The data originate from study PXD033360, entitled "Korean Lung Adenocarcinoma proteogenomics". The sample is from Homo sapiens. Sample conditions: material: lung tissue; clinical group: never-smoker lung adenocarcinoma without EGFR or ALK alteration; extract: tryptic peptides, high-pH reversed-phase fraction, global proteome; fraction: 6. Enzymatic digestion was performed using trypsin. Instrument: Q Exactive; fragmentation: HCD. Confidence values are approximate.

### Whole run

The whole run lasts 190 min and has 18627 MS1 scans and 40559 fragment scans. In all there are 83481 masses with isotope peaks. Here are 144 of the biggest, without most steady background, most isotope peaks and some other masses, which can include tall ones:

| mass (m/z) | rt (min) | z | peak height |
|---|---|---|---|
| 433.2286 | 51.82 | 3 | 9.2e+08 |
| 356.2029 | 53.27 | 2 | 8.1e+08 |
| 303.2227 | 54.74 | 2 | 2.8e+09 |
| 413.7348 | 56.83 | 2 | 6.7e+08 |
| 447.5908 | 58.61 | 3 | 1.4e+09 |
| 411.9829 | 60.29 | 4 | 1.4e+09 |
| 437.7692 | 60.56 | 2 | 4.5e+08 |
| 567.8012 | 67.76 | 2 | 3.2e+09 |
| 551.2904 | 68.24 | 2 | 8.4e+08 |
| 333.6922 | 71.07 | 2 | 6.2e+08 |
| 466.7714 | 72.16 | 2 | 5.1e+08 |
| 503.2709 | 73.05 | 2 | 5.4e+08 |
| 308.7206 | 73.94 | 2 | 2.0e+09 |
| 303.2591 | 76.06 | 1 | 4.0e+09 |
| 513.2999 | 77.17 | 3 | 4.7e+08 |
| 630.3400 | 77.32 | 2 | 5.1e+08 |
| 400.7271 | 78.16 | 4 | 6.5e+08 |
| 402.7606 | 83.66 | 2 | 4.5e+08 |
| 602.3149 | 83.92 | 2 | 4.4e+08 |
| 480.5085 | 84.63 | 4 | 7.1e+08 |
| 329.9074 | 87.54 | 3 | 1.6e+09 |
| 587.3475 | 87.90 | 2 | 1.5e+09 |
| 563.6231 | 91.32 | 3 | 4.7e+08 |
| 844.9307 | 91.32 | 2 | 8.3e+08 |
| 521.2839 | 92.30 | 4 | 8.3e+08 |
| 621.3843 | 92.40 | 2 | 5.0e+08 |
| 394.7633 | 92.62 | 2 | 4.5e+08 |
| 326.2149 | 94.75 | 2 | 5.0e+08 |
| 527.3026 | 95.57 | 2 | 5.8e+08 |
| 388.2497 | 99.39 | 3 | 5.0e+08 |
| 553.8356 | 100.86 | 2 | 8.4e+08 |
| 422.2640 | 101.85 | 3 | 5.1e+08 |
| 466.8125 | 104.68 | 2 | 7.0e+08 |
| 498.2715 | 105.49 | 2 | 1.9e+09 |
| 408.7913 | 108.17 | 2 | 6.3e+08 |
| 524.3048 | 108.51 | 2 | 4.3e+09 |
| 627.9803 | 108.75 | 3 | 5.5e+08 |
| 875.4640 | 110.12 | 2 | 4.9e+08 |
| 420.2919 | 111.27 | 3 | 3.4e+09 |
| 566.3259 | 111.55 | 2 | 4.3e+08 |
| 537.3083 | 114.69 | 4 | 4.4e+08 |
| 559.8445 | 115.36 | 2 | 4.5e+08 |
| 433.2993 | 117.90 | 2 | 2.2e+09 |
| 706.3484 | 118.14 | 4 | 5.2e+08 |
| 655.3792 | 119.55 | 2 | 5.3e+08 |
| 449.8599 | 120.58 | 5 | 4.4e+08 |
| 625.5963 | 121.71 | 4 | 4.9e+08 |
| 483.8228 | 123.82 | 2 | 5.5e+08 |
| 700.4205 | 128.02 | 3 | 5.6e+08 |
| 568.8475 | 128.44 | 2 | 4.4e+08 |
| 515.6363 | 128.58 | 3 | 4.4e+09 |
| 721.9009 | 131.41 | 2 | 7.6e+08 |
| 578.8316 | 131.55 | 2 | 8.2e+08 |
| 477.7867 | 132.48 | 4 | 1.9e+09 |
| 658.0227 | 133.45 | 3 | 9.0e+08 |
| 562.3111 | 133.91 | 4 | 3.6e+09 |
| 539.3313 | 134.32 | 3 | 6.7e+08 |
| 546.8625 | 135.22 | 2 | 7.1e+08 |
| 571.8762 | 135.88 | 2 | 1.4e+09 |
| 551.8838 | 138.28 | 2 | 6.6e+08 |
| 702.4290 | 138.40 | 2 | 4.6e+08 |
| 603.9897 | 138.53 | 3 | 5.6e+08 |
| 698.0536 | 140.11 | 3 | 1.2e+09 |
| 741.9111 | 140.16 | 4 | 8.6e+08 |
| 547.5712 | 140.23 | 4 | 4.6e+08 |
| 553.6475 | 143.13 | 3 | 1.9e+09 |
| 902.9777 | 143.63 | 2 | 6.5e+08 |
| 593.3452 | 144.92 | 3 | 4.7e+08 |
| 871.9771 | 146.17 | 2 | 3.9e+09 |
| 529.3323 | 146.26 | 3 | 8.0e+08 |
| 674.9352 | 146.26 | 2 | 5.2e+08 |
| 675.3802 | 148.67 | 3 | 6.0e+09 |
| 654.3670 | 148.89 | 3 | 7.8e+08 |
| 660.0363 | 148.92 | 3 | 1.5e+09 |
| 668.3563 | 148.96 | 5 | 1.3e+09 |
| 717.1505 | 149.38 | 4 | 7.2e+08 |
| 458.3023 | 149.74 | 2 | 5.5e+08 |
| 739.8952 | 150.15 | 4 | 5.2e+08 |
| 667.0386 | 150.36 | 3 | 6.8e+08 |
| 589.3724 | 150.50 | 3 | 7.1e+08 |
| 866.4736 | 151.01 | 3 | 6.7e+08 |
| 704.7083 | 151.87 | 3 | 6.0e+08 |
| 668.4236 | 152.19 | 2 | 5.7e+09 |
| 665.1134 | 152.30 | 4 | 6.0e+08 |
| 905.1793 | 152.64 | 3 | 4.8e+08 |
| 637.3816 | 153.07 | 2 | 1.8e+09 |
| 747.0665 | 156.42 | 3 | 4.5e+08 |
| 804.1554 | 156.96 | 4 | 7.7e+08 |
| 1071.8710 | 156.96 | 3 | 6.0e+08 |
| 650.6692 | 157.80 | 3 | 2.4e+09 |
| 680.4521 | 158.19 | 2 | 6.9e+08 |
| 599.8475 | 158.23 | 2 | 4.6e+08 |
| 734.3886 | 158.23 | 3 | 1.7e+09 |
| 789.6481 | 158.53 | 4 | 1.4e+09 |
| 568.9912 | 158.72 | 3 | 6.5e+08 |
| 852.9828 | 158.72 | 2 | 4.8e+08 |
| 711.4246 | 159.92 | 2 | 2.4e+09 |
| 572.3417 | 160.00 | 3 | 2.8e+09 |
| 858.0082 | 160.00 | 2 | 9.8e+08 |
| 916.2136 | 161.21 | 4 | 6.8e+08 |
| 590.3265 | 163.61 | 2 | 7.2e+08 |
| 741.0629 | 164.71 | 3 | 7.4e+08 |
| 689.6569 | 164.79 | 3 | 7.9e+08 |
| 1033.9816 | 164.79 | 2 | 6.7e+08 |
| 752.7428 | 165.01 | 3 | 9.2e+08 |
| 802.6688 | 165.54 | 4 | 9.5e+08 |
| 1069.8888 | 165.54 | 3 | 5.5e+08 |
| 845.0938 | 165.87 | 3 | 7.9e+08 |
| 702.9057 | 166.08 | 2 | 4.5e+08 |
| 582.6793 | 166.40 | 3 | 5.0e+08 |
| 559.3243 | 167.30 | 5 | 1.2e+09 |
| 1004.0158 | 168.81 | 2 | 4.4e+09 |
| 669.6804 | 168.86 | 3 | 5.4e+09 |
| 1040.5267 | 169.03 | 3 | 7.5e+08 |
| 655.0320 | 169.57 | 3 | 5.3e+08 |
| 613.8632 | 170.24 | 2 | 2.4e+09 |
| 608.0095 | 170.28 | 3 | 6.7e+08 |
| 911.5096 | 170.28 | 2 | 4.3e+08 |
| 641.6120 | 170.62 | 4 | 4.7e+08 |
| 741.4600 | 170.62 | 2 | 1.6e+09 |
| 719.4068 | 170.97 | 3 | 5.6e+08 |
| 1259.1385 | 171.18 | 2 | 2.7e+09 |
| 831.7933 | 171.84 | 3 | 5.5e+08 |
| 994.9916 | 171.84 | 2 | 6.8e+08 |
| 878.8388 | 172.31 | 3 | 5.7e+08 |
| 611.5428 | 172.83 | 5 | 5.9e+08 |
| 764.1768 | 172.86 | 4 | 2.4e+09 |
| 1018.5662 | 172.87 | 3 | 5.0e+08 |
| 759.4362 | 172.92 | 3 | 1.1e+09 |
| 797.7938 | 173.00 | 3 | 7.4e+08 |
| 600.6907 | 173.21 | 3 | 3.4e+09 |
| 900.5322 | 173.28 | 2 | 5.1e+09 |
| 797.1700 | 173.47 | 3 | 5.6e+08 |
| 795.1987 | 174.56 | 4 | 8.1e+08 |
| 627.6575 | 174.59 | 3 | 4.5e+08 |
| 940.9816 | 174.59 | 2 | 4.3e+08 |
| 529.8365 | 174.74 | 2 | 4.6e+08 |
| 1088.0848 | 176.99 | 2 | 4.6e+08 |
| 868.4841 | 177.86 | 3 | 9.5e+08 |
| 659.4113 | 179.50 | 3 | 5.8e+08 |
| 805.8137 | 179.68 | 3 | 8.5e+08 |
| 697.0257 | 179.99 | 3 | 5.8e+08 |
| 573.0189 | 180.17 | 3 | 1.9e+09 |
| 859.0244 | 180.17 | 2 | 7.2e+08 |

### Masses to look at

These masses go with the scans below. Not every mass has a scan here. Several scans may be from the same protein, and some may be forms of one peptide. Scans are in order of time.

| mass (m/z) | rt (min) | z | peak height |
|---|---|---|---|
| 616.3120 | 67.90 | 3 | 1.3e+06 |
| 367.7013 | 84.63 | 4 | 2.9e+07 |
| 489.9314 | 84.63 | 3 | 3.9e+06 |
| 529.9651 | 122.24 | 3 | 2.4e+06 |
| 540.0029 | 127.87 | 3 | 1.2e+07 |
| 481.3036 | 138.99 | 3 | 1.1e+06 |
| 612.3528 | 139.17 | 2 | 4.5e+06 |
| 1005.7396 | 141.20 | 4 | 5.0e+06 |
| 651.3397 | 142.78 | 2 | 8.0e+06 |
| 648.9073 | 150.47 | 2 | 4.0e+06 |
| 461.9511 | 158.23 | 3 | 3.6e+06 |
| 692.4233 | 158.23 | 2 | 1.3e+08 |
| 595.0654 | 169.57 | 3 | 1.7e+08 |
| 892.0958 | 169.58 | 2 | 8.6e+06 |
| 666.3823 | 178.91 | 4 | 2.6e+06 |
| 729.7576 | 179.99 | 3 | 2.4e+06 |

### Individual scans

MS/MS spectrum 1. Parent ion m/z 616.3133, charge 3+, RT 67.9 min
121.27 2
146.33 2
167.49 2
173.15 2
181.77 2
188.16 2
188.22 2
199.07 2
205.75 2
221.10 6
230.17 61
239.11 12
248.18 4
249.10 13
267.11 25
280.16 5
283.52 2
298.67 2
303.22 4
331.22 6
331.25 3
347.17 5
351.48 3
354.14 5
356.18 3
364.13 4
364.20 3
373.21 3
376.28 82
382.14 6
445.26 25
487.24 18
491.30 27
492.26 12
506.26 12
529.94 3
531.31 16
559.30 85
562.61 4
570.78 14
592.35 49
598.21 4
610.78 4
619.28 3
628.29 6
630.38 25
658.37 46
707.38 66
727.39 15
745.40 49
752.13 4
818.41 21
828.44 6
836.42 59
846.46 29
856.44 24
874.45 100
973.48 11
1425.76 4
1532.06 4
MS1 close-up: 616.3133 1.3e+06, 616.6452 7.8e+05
Assigned peaks: 376.28 (y1); 491.30 (y2); 592.35 (y3); 707.38 (y4); 836.42 (y5); 973.48 (y6); 487.24 (y6^2); 331.22 (b1); 445.26 (b2); 559.30 (b3); 658.37 (b4); 745.40 (b5); 874.45 (b6); 506.26 (b7^2); 570.78 (b8^2); 628.29 (b9^2); 818.41 (y5-H2O); 727.39 (b5-H2O); 856.44 (b6-H2O); 619.28 (b9-H2O^2); 303.22 (a1); 531.31 (a3); 630.38 (a4); 846.46 (a6); 239.11 (int. EH-CO); 249.10 (int. EH-H2O); 267.11 (int. EH); 354.14 (int. SEH); 364.13 (int. HED-H2O); 382.14 (int. HED); 230.17 (whole tag)
Sequences that fit:
#1 [+229.1629]-TNNVSEHEDTDK[+229.1629] - confident
From: Coatomer subunit beta (COPB1, P53618)

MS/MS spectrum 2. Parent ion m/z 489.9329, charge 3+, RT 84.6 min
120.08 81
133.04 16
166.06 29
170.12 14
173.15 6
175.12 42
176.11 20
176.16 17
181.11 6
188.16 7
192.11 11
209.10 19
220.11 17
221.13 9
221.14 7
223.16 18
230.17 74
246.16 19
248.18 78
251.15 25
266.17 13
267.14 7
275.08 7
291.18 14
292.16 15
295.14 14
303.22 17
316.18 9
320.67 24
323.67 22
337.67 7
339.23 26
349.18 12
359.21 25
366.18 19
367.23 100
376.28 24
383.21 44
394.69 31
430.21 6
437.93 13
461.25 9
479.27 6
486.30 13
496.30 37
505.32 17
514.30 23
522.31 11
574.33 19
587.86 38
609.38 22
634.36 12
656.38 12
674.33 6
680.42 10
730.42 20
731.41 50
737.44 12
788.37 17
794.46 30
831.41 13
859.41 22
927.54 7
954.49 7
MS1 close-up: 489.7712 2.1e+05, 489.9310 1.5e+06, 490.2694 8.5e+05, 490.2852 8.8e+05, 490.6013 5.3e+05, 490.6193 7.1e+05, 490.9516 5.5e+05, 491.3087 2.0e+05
Assigned peaks: 175.12 (y1); 246.16 (y2); 383.21 (y3); 192.11 (y3^2); 496.30 (y4); 609.38 (y5); 680.42 (y6); 737.44 (y7); 794.46 (y8); 954.49 (y9); 367.23 (b1); 514.30 (b2); 674.33 (b3); 337.67 (b3^2); 788.37 (b5); 394.69 (b5^2); 859.41 (b6); 430.21 (b6^2); 479.27 (y4-NH3); 339.23 (a1); 486.30 (a2); 831.41 (a6); 181.11 (int. HA-CO); 209.10 (int. HA); 223.16 (int. IH-CO); 251.15 (int. IH); 275.08 (int. C[+57.0215]GG); 120.08 (imm. F); 133.04 (imm. C(cam)); 230.17 (whole tag)
Sequences that fit:
#1 [+229.1629]-HFC[+57.0215]GGALIHAR - confident
From: Azurocidin (AZU1, P20160)

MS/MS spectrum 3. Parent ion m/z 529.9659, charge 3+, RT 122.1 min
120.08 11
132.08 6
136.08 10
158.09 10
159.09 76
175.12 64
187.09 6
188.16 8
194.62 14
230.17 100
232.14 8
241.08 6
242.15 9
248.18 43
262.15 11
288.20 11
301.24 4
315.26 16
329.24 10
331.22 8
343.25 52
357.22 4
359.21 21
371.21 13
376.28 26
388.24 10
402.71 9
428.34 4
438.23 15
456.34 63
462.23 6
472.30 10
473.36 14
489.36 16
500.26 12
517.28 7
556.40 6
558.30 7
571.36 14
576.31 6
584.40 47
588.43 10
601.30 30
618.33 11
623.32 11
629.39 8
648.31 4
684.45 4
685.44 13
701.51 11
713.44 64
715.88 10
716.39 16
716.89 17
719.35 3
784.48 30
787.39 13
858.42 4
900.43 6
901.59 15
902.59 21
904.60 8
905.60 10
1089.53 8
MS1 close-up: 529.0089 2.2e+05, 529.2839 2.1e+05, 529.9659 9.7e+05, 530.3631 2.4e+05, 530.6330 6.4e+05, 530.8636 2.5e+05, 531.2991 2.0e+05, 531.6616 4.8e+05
Assigned peaks: 175.12 (y1); 331.22 (y2); 388.24 (y3); 194.62 (y3^2); 517.28 (y4); 618.33 (y5); 402.71 (y6^2); 438.23 (y7^2); 623.32 (y10^2); 343.25 (b1); 456.34 (b2); 584.40 (b3); 713.44 (b4); 784.48 (b5); 158.09 (y1-NH3); 371.21 (y3-NH3); 500.26 (y4-NH3); 601.30 (y5-NH3); 787.39 (y6-NH3); 858.42 (y7-NH3); 315.26 (a1); 428.34 (a2); 556.40 (a3); 685.44 (a4); 242.15 (int. LQ); 159.09 (imm. W); 230.17 (whole tag)
Sequences that fit:
#1 [+229.1629]-ILQEAWTEGRR - confident
From: Translation initiation factor eIF2B subunit delta (EIF2B4, Q9UI10)

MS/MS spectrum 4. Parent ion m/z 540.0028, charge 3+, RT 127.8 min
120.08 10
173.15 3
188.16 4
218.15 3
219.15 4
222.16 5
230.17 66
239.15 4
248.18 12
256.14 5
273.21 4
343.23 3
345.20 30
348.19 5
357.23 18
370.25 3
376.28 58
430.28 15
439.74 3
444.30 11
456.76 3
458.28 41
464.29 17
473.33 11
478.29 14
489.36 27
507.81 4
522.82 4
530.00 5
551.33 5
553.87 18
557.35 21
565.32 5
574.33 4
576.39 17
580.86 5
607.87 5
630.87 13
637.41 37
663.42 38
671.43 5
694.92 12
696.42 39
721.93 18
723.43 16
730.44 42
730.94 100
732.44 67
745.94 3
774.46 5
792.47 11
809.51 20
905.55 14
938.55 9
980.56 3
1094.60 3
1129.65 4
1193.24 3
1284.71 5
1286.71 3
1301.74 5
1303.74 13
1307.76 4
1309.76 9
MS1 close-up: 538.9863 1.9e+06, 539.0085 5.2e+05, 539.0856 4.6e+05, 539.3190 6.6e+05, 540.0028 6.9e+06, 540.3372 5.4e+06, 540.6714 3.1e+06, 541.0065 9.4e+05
Assigned peaks: 376.28 (y1); 489.36 (y2); 576.39 (y3); 663.42 (y4); 792.47 (y5); 905.55 (y6); 580.86 (y8^2); 637.41 (y9^2); 345.20 (b1); 458.28 (b2); 557.35 (b3); 357.23 (b4^2); 478.29 (b6^2); 1129.65 (b8); 565.32 (b8^2); 774.46 (y5-H2O); 522.82 (y7-NH3^2); 696.42 (b4-NH3); 809.51 (b5-NH3); 938.55 (b6-NH3); 430.28 (a2); 230.17 (whole tag)
Sequences that fit:
#1 [+229.1629]-DIVRLESSIK[+229.1629] - confident
From: Syntaxin-3 (STX3, Q13277)

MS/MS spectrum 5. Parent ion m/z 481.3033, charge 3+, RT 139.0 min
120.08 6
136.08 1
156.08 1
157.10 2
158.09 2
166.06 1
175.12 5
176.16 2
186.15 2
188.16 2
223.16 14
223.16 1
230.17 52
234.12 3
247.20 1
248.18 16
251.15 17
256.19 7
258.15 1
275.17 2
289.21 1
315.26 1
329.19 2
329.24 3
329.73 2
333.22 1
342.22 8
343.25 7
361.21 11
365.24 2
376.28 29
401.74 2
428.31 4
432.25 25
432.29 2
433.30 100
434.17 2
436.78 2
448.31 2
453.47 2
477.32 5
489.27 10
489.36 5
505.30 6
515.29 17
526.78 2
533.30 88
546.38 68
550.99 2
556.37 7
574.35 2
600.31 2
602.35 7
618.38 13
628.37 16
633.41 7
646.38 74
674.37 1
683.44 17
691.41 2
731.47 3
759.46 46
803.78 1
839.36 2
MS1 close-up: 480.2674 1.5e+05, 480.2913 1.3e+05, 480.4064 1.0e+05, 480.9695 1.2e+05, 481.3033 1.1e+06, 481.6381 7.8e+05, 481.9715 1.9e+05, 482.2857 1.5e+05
Assigned peaks: 376.28 (y1); 433.30 (y2); 546.38 (y3); 683.44 (y4); 342.22 (y4^2); 361.21 (b1); 432.25 (b2); 533.30 (b3); 646.38 (b4); 759.46 (b5); 505.30 (b7^2); 515.29 (b3-H2O); 628.37 (b4-H2O); 333.22 (a1); 618.38 (a4); 731.47 (a5); 223.16 (int. LH-CO); 251.15 (int. LH); 230.17 (whole tag)
Sequences that fit:
#1 [+229.1629]-MATILHLGK[+229.1629] - confident
From: Coatomer subunit beta (COPB1, P53618)

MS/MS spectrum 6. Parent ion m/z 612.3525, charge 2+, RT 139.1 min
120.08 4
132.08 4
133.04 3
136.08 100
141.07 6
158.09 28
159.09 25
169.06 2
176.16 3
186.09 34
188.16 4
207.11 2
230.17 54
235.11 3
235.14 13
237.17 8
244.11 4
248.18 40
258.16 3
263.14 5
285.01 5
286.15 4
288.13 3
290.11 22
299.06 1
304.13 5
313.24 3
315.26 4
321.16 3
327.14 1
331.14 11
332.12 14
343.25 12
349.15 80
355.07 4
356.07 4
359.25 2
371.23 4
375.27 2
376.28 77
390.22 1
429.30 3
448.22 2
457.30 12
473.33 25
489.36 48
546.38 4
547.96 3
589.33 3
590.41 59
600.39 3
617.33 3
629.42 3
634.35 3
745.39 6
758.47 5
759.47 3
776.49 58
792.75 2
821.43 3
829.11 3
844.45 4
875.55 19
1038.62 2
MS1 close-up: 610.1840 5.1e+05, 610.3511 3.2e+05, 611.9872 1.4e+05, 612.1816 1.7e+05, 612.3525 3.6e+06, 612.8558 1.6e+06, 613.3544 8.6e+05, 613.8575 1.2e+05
Assigned peaks: 376.28 (y1); 489.36 (y2); 590.41 (y3); 776.49 (y4); 875.55 (y5); 1038.62 (y6); 186.09 (b2); 349.15 (b3); 448.22 (b4); 359.25 (y1-NH3); 758.47 (y4-H2O); 759.47 (y4-NH3); 169.06 (b2-NH3); 331.14 (b3-H2O); 332.12 (b3-NH3); 158.09 (a2); 321.16 (a3); 207.11 (int. AY-CO); 235.11 (int. AY); 235.14 (int. YV-CO); 258.16 (int. VW-CO); 263.14 (int. YV); 286.15 (int. VW); 288.13 (int. WT); 136.08 (imm. Y); 159.09 (imm. W); 230.17 (whole tag)
Sequences that fit:
#1 NAYVWTLK[+229.1629] - confident
From: Actin-related protein 2/3 complex subunit 1B (ARPC1B, O15143)

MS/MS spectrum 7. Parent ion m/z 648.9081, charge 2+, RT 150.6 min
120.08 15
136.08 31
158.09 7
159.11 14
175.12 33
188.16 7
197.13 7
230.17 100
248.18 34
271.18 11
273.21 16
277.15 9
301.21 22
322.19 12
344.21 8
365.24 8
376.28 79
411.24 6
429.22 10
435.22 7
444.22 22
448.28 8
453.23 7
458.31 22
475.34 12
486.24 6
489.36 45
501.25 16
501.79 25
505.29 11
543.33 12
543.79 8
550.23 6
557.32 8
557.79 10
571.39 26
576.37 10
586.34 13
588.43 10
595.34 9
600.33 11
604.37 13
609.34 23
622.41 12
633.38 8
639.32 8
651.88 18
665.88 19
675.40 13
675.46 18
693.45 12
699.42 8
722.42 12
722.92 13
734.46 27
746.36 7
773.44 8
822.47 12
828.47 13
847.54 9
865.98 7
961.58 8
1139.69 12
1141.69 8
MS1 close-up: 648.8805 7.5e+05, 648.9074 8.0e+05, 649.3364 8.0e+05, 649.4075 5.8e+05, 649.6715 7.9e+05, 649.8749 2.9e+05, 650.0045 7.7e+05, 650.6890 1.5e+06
Assigned peaks: 376.28 (y1); 475.34 (y2); 622.41 (y3); 693.45 (y4); 301.21 (b1); 448.28 (b2); 505.29 (b3); 604.37 (b4); 675.40 (b5); 822.47 (b6); 273.21 (a1); 576.37 (a4); 120.08 (imm. F); 230.17 (whole tag)
Sequences that fit:
#1 [+229.1629]-AFGVAFVK[+229.1629] - confident
From: Dedicator of cytokinesis protein 5 (DOCK5, Q9H7D0)
Likely interfering peptide: [+229.1629]-QVELELQQIEQK[+229.1629] (3+, m/z 648.38): 586.34 (b3); 633.38 (y3); 699.42 (b4); 828.47 (b5)

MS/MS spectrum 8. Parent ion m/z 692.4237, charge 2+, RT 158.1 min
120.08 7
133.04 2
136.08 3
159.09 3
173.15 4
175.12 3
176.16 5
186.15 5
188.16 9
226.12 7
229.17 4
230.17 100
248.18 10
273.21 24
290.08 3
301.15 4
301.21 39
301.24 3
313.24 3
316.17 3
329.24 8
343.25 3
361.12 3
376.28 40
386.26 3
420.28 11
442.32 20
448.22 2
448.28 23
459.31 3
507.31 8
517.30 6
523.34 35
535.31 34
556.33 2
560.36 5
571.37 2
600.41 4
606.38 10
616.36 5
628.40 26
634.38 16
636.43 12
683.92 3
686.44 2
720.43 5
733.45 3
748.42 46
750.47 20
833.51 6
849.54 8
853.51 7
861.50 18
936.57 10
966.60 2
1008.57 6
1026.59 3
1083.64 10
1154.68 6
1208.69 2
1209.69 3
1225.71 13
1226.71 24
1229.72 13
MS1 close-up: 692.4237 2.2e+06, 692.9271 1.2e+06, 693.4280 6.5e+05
Assigned peaks: 376.28 (y1); 523.34 (y2); 636.43 (y3); 750.47 (y4); 849.54 (y5); 936.57 (y6); 1083.64 (y7); 301.21 (b1); 448.28 (b2); 535.31 (b3); 634.38 (b4); 748.42 (b5); 861.50 (b6); 1008.57 (b7); 733.45 (y4-NH3); 517.30 (b3-H2O); 616.36 (b4-H2O); 273.21 (a1); 420.28 (a2); 507.31 (a3); 606.38 (a4); 720.43 (a5); 833.51 (a6); 683.92 (prec-NH3^2); 301.15 (int. SVN); 448.22 (int. FSVN); 120.08 (imm. F); 230.17 (whole tag)
Sequences that fit:
#1 [+229.1629]-AFSVNIFK[+229.1629] - confident
From: Lysosome-associated membrane glycoprotein 1 (LAMP1, P11279)

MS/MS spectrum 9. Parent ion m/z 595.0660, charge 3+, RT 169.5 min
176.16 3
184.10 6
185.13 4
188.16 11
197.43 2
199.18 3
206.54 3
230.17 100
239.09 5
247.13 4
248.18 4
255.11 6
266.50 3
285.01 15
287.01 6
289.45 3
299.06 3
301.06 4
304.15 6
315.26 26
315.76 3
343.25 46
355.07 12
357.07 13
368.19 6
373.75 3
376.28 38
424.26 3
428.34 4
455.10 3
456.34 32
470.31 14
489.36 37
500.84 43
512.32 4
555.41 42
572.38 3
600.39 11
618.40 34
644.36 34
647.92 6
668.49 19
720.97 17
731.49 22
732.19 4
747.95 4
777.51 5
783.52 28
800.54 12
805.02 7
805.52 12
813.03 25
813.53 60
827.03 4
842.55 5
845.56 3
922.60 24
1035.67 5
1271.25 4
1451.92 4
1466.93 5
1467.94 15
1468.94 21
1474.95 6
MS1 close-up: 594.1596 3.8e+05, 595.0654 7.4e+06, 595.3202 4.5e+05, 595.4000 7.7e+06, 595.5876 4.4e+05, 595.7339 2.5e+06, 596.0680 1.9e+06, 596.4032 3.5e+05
Assigned peaks: 376.28 (y1); 489.36 (y2); 618.40 (y3); 731.49 (y4); 500.84 (y6^2); 720.97 (y10^2); 343.25 (b1); 456.34 (b2); 555.41 (b3); 668.49 (b4); 783.52 (b5); 470.31 (b6^2); 647.92 (b9^2); 600.39 (y3-H2O); 922.60 (b6-NH3); 1035.67 (b7-NH3); 315.26 (a1); 428.34 (a2); 512.32 (int. RLIE); 230.17 (whole tag)
Sequences that fit:
#1 [+229.1629]-LIVLDRLIELK[+229.1629] - confident
From: Coatomer subunit beta (COPB1, P53618)

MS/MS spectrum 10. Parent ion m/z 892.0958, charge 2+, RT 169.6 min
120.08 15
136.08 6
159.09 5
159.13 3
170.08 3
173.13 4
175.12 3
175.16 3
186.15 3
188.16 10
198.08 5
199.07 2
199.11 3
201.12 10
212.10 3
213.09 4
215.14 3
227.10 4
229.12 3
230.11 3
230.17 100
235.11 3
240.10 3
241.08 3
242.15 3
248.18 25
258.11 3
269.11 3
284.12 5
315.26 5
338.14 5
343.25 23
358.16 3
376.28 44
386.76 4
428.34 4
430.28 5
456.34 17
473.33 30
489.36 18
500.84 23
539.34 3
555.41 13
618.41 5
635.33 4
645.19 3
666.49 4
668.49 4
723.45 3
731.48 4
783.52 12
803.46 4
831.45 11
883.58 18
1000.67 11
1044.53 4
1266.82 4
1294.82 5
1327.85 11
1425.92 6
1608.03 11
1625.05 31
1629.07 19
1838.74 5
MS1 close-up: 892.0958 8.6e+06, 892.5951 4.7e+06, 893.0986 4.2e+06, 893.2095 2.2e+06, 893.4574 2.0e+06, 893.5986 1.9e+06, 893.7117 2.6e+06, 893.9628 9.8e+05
Same neutral mass as scan 9, in a different charge state and at about the same time. The peaks in common include scan 9's b3, b4, b5, y1, y2, y3, y4 and y6^2.
Assigned peaks: 376.28 (y1); 489.36 (y2); 618.41 (y3); 731.48 (y4); 1000.67 (y6); 500.84 (y6^2); 1327.85 (y9); 343.25 (b1); 456.34 (b2); 555.41 (b3); 668.49 (b4); 783.52 (b5); 1294.82 (b9); 315.26 (a1); 428.34 (a2); 883.58 (prec-NH3^2); 230.17 (whole tag)
Sequences that fit:
#1 [+229.1629]-LIVLDRLIELK[+229.1629] - confident
From: Coatomer subunit beta (COPB1, P53618)

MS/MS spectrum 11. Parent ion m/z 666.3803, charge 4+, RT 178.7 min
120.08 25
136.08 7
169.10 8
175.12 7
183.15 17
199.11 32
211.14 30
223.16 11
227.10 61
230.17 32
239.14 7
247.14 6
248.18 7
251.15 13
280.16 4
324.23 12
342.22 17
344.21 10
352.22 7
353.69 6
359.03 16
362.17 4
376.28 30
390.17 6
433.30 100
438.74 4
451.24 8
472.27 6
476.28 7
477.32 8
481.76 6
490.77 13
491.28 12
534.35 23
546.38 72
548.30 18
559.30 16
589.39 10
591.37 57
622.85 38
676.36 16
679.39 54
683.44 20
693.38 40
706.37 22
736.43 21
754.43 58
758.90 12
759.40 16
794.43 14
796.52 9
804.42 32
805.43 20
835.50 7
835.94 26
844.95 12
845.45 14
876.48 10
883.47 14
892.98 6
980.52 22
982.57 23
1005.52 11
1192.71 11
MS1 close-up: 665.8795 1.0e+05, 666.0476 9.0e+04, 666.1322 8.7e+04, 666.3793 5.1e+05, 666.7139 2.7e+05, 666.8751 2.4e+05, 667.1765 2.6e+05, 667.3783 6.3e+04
Assigned peaks: 376.28 (y1); 433.30 (y2); 546.38 (y3); 683.44 (y4); 342.22 (y4^2); 796.52 (y5); 472.27 (b2); 559.30 (b3); 706.37 (b4); 805.43 (b5); 876.48 (b6); 1005.52 (b7); 120.08 (imm. F); 230.17 (whole tag)
Sequences that fit:
#1 [+229.1629]-QNSFVAEAMLLM[+15.9949]ATILHLGK[+229.1629] picked at isotope +1 - possible
#2 [+229.1629]-QNSFVAEAM[+15.9949]LLMATILHLGK[+229.1629] picked at isotope +1 - possible
From: Coatomer subunit beta (COPB1, P53618)

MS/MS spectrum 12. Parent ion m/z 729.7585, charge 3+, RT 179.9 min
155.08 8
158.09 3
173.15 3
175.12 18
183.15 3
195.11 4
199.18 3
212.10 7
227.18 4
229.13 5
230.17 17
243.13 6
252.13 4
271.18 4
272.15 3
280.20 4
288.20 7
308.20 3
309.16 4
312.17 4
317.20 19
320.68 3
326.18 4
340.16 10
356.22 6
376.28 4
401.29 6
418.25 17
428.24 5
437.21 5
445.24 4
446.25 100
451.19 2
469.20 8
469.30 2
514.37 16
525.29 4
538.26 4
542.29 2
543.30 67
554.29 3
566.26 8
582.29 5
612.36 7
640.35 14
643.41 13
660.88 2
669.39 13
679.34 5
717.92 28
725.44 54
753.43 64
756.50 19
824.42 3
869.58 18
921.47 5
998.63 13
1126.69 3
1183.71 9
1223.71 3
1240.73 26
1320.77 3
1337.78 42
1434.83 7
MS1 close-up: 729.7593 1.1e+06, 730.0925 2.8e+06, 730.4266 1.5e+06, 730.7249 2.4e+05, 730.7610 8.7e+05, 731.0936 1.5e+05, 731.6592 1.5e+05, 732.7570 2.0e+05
Assigned peaks: 175.12 (y1); 288.20 (y2); 401.29 (y3); 514.37 (y4); 643.41 (y5); 756.50 (y6); 869.58 (y7); 998.63 (y8); 1126.69 (y9); 1183.71 (y10); 1240.73 (y11); 1337.78 (y12); 669.39 (y12^2); 1434.83 (y13); 717.92 (y13^2); 317.20 (b1); 446.25 (b2); 543.30 (b3); 640.35 (b4); 753.43 (b5); 158.09 (y1-NH3); 271.18 (y2-NH3); 1223.71 (y11-NH3); 612.36 (y11-NH3^2); 660.88 (y12-NH3^2); 428.24 (b2-H2O); 525.29 (b3-H2O); 418.25 (a2); 725.44 (a5); 155.08 (int. PG); 195.11 (int. PP); 199.18 (int. LL-CO); 212.10 (int. PGG); 227.18 (int. LL); 243.13 (int. EL); 252.13 (int. PPG); 308.20 (int. PPL); 309.16 (int. PPGG); 340.16 (int. PGGQ); 356.22 (int. ELL); 437.21 (int. PPGGQ); 469.20 (int. PGGQE); 469.30 (int. LLEL); 566.26 (int. PPGGQE); 582.29 (int. PGGQEL); 230.17 (whole tag)
Sequences that fit:
#1 [+229.1629]-SEPPLPPGGQELLELLLR - confident
From: G-protein-signaling modulator 3 (GPSM3, Q9Y4H4)

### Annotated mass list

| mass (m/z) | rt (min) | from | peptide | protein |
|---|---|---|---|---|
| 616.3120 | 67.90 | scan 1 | [+229.1629]-TNNVSEHEDTDK[+229.1629] | COPB1 |
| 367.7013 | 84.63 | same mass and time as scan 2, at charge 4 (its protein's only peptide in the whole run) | [+229.1629]-HFC[+57.0215]GGALIHAR | AZU1 (rests on one peptide) |
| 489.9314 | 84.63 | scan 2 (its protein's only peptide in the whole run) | [+229.1629]-HFC[+57.0215]GGALIHAR | AZU1 (rests on one peptide) |
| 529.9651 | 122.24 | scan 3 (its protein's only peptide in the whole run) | [+229.1629]-ILQEAWTEGRR | EIF2B4 (rests on one peptide) |
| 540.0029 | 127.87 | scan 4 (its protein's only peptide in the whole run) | [+229.1629]-DIVRLESSIK[+229.1629] | STX3 (rests on one peptide) |
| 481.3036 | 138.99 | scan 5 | [+229.1629]-MATILHLGK[+229.1629] | COPB1 |
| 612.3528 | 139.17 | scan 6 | NAYVWTLK[+229.1629] | ARPC1B |
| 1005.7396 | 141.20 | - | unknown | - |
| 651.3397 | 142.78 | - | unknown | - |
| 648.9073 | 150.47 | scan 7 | [+229.1629]-AFGVAFVK[+229.1629] | DOCK5 |
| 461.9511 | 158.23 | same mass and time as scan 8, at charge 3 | [+229.1629]-AFSVNIFK[+229.1629] | LAMP1 |
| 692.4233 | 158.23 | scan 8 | [+229.1629]-AFSVNIFK[+229.1629] | LAMP1 |
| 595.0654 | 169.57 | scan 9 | [+229.1629]-LIVLDRLIELK[+229.1629] | COPB1 |
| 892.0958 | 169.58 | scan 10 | [+229.1629]-LIVLDRLIELK[+229.1629] | COPB1 |
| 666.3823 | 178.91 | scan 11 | [+229.1629]-QNSFVAEAMLLM[+15.9949]ATILHLGK[+229.1629] picked at isotope +1 (site uncertain) | COPB1 |
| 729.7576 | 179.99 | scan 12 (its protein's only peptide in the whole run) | [+229.1629]-SEPPLPPGGQELLELLLR | GPSM3 (rests on one peptide) |

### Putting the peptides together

- Scans 1, 5, 9, 10 and 11: 4 peptides of Coatomer subunit beta (COPB1, P53618). These scans cover residues 299-309, 367-378 and 578-597 of its 953 residues.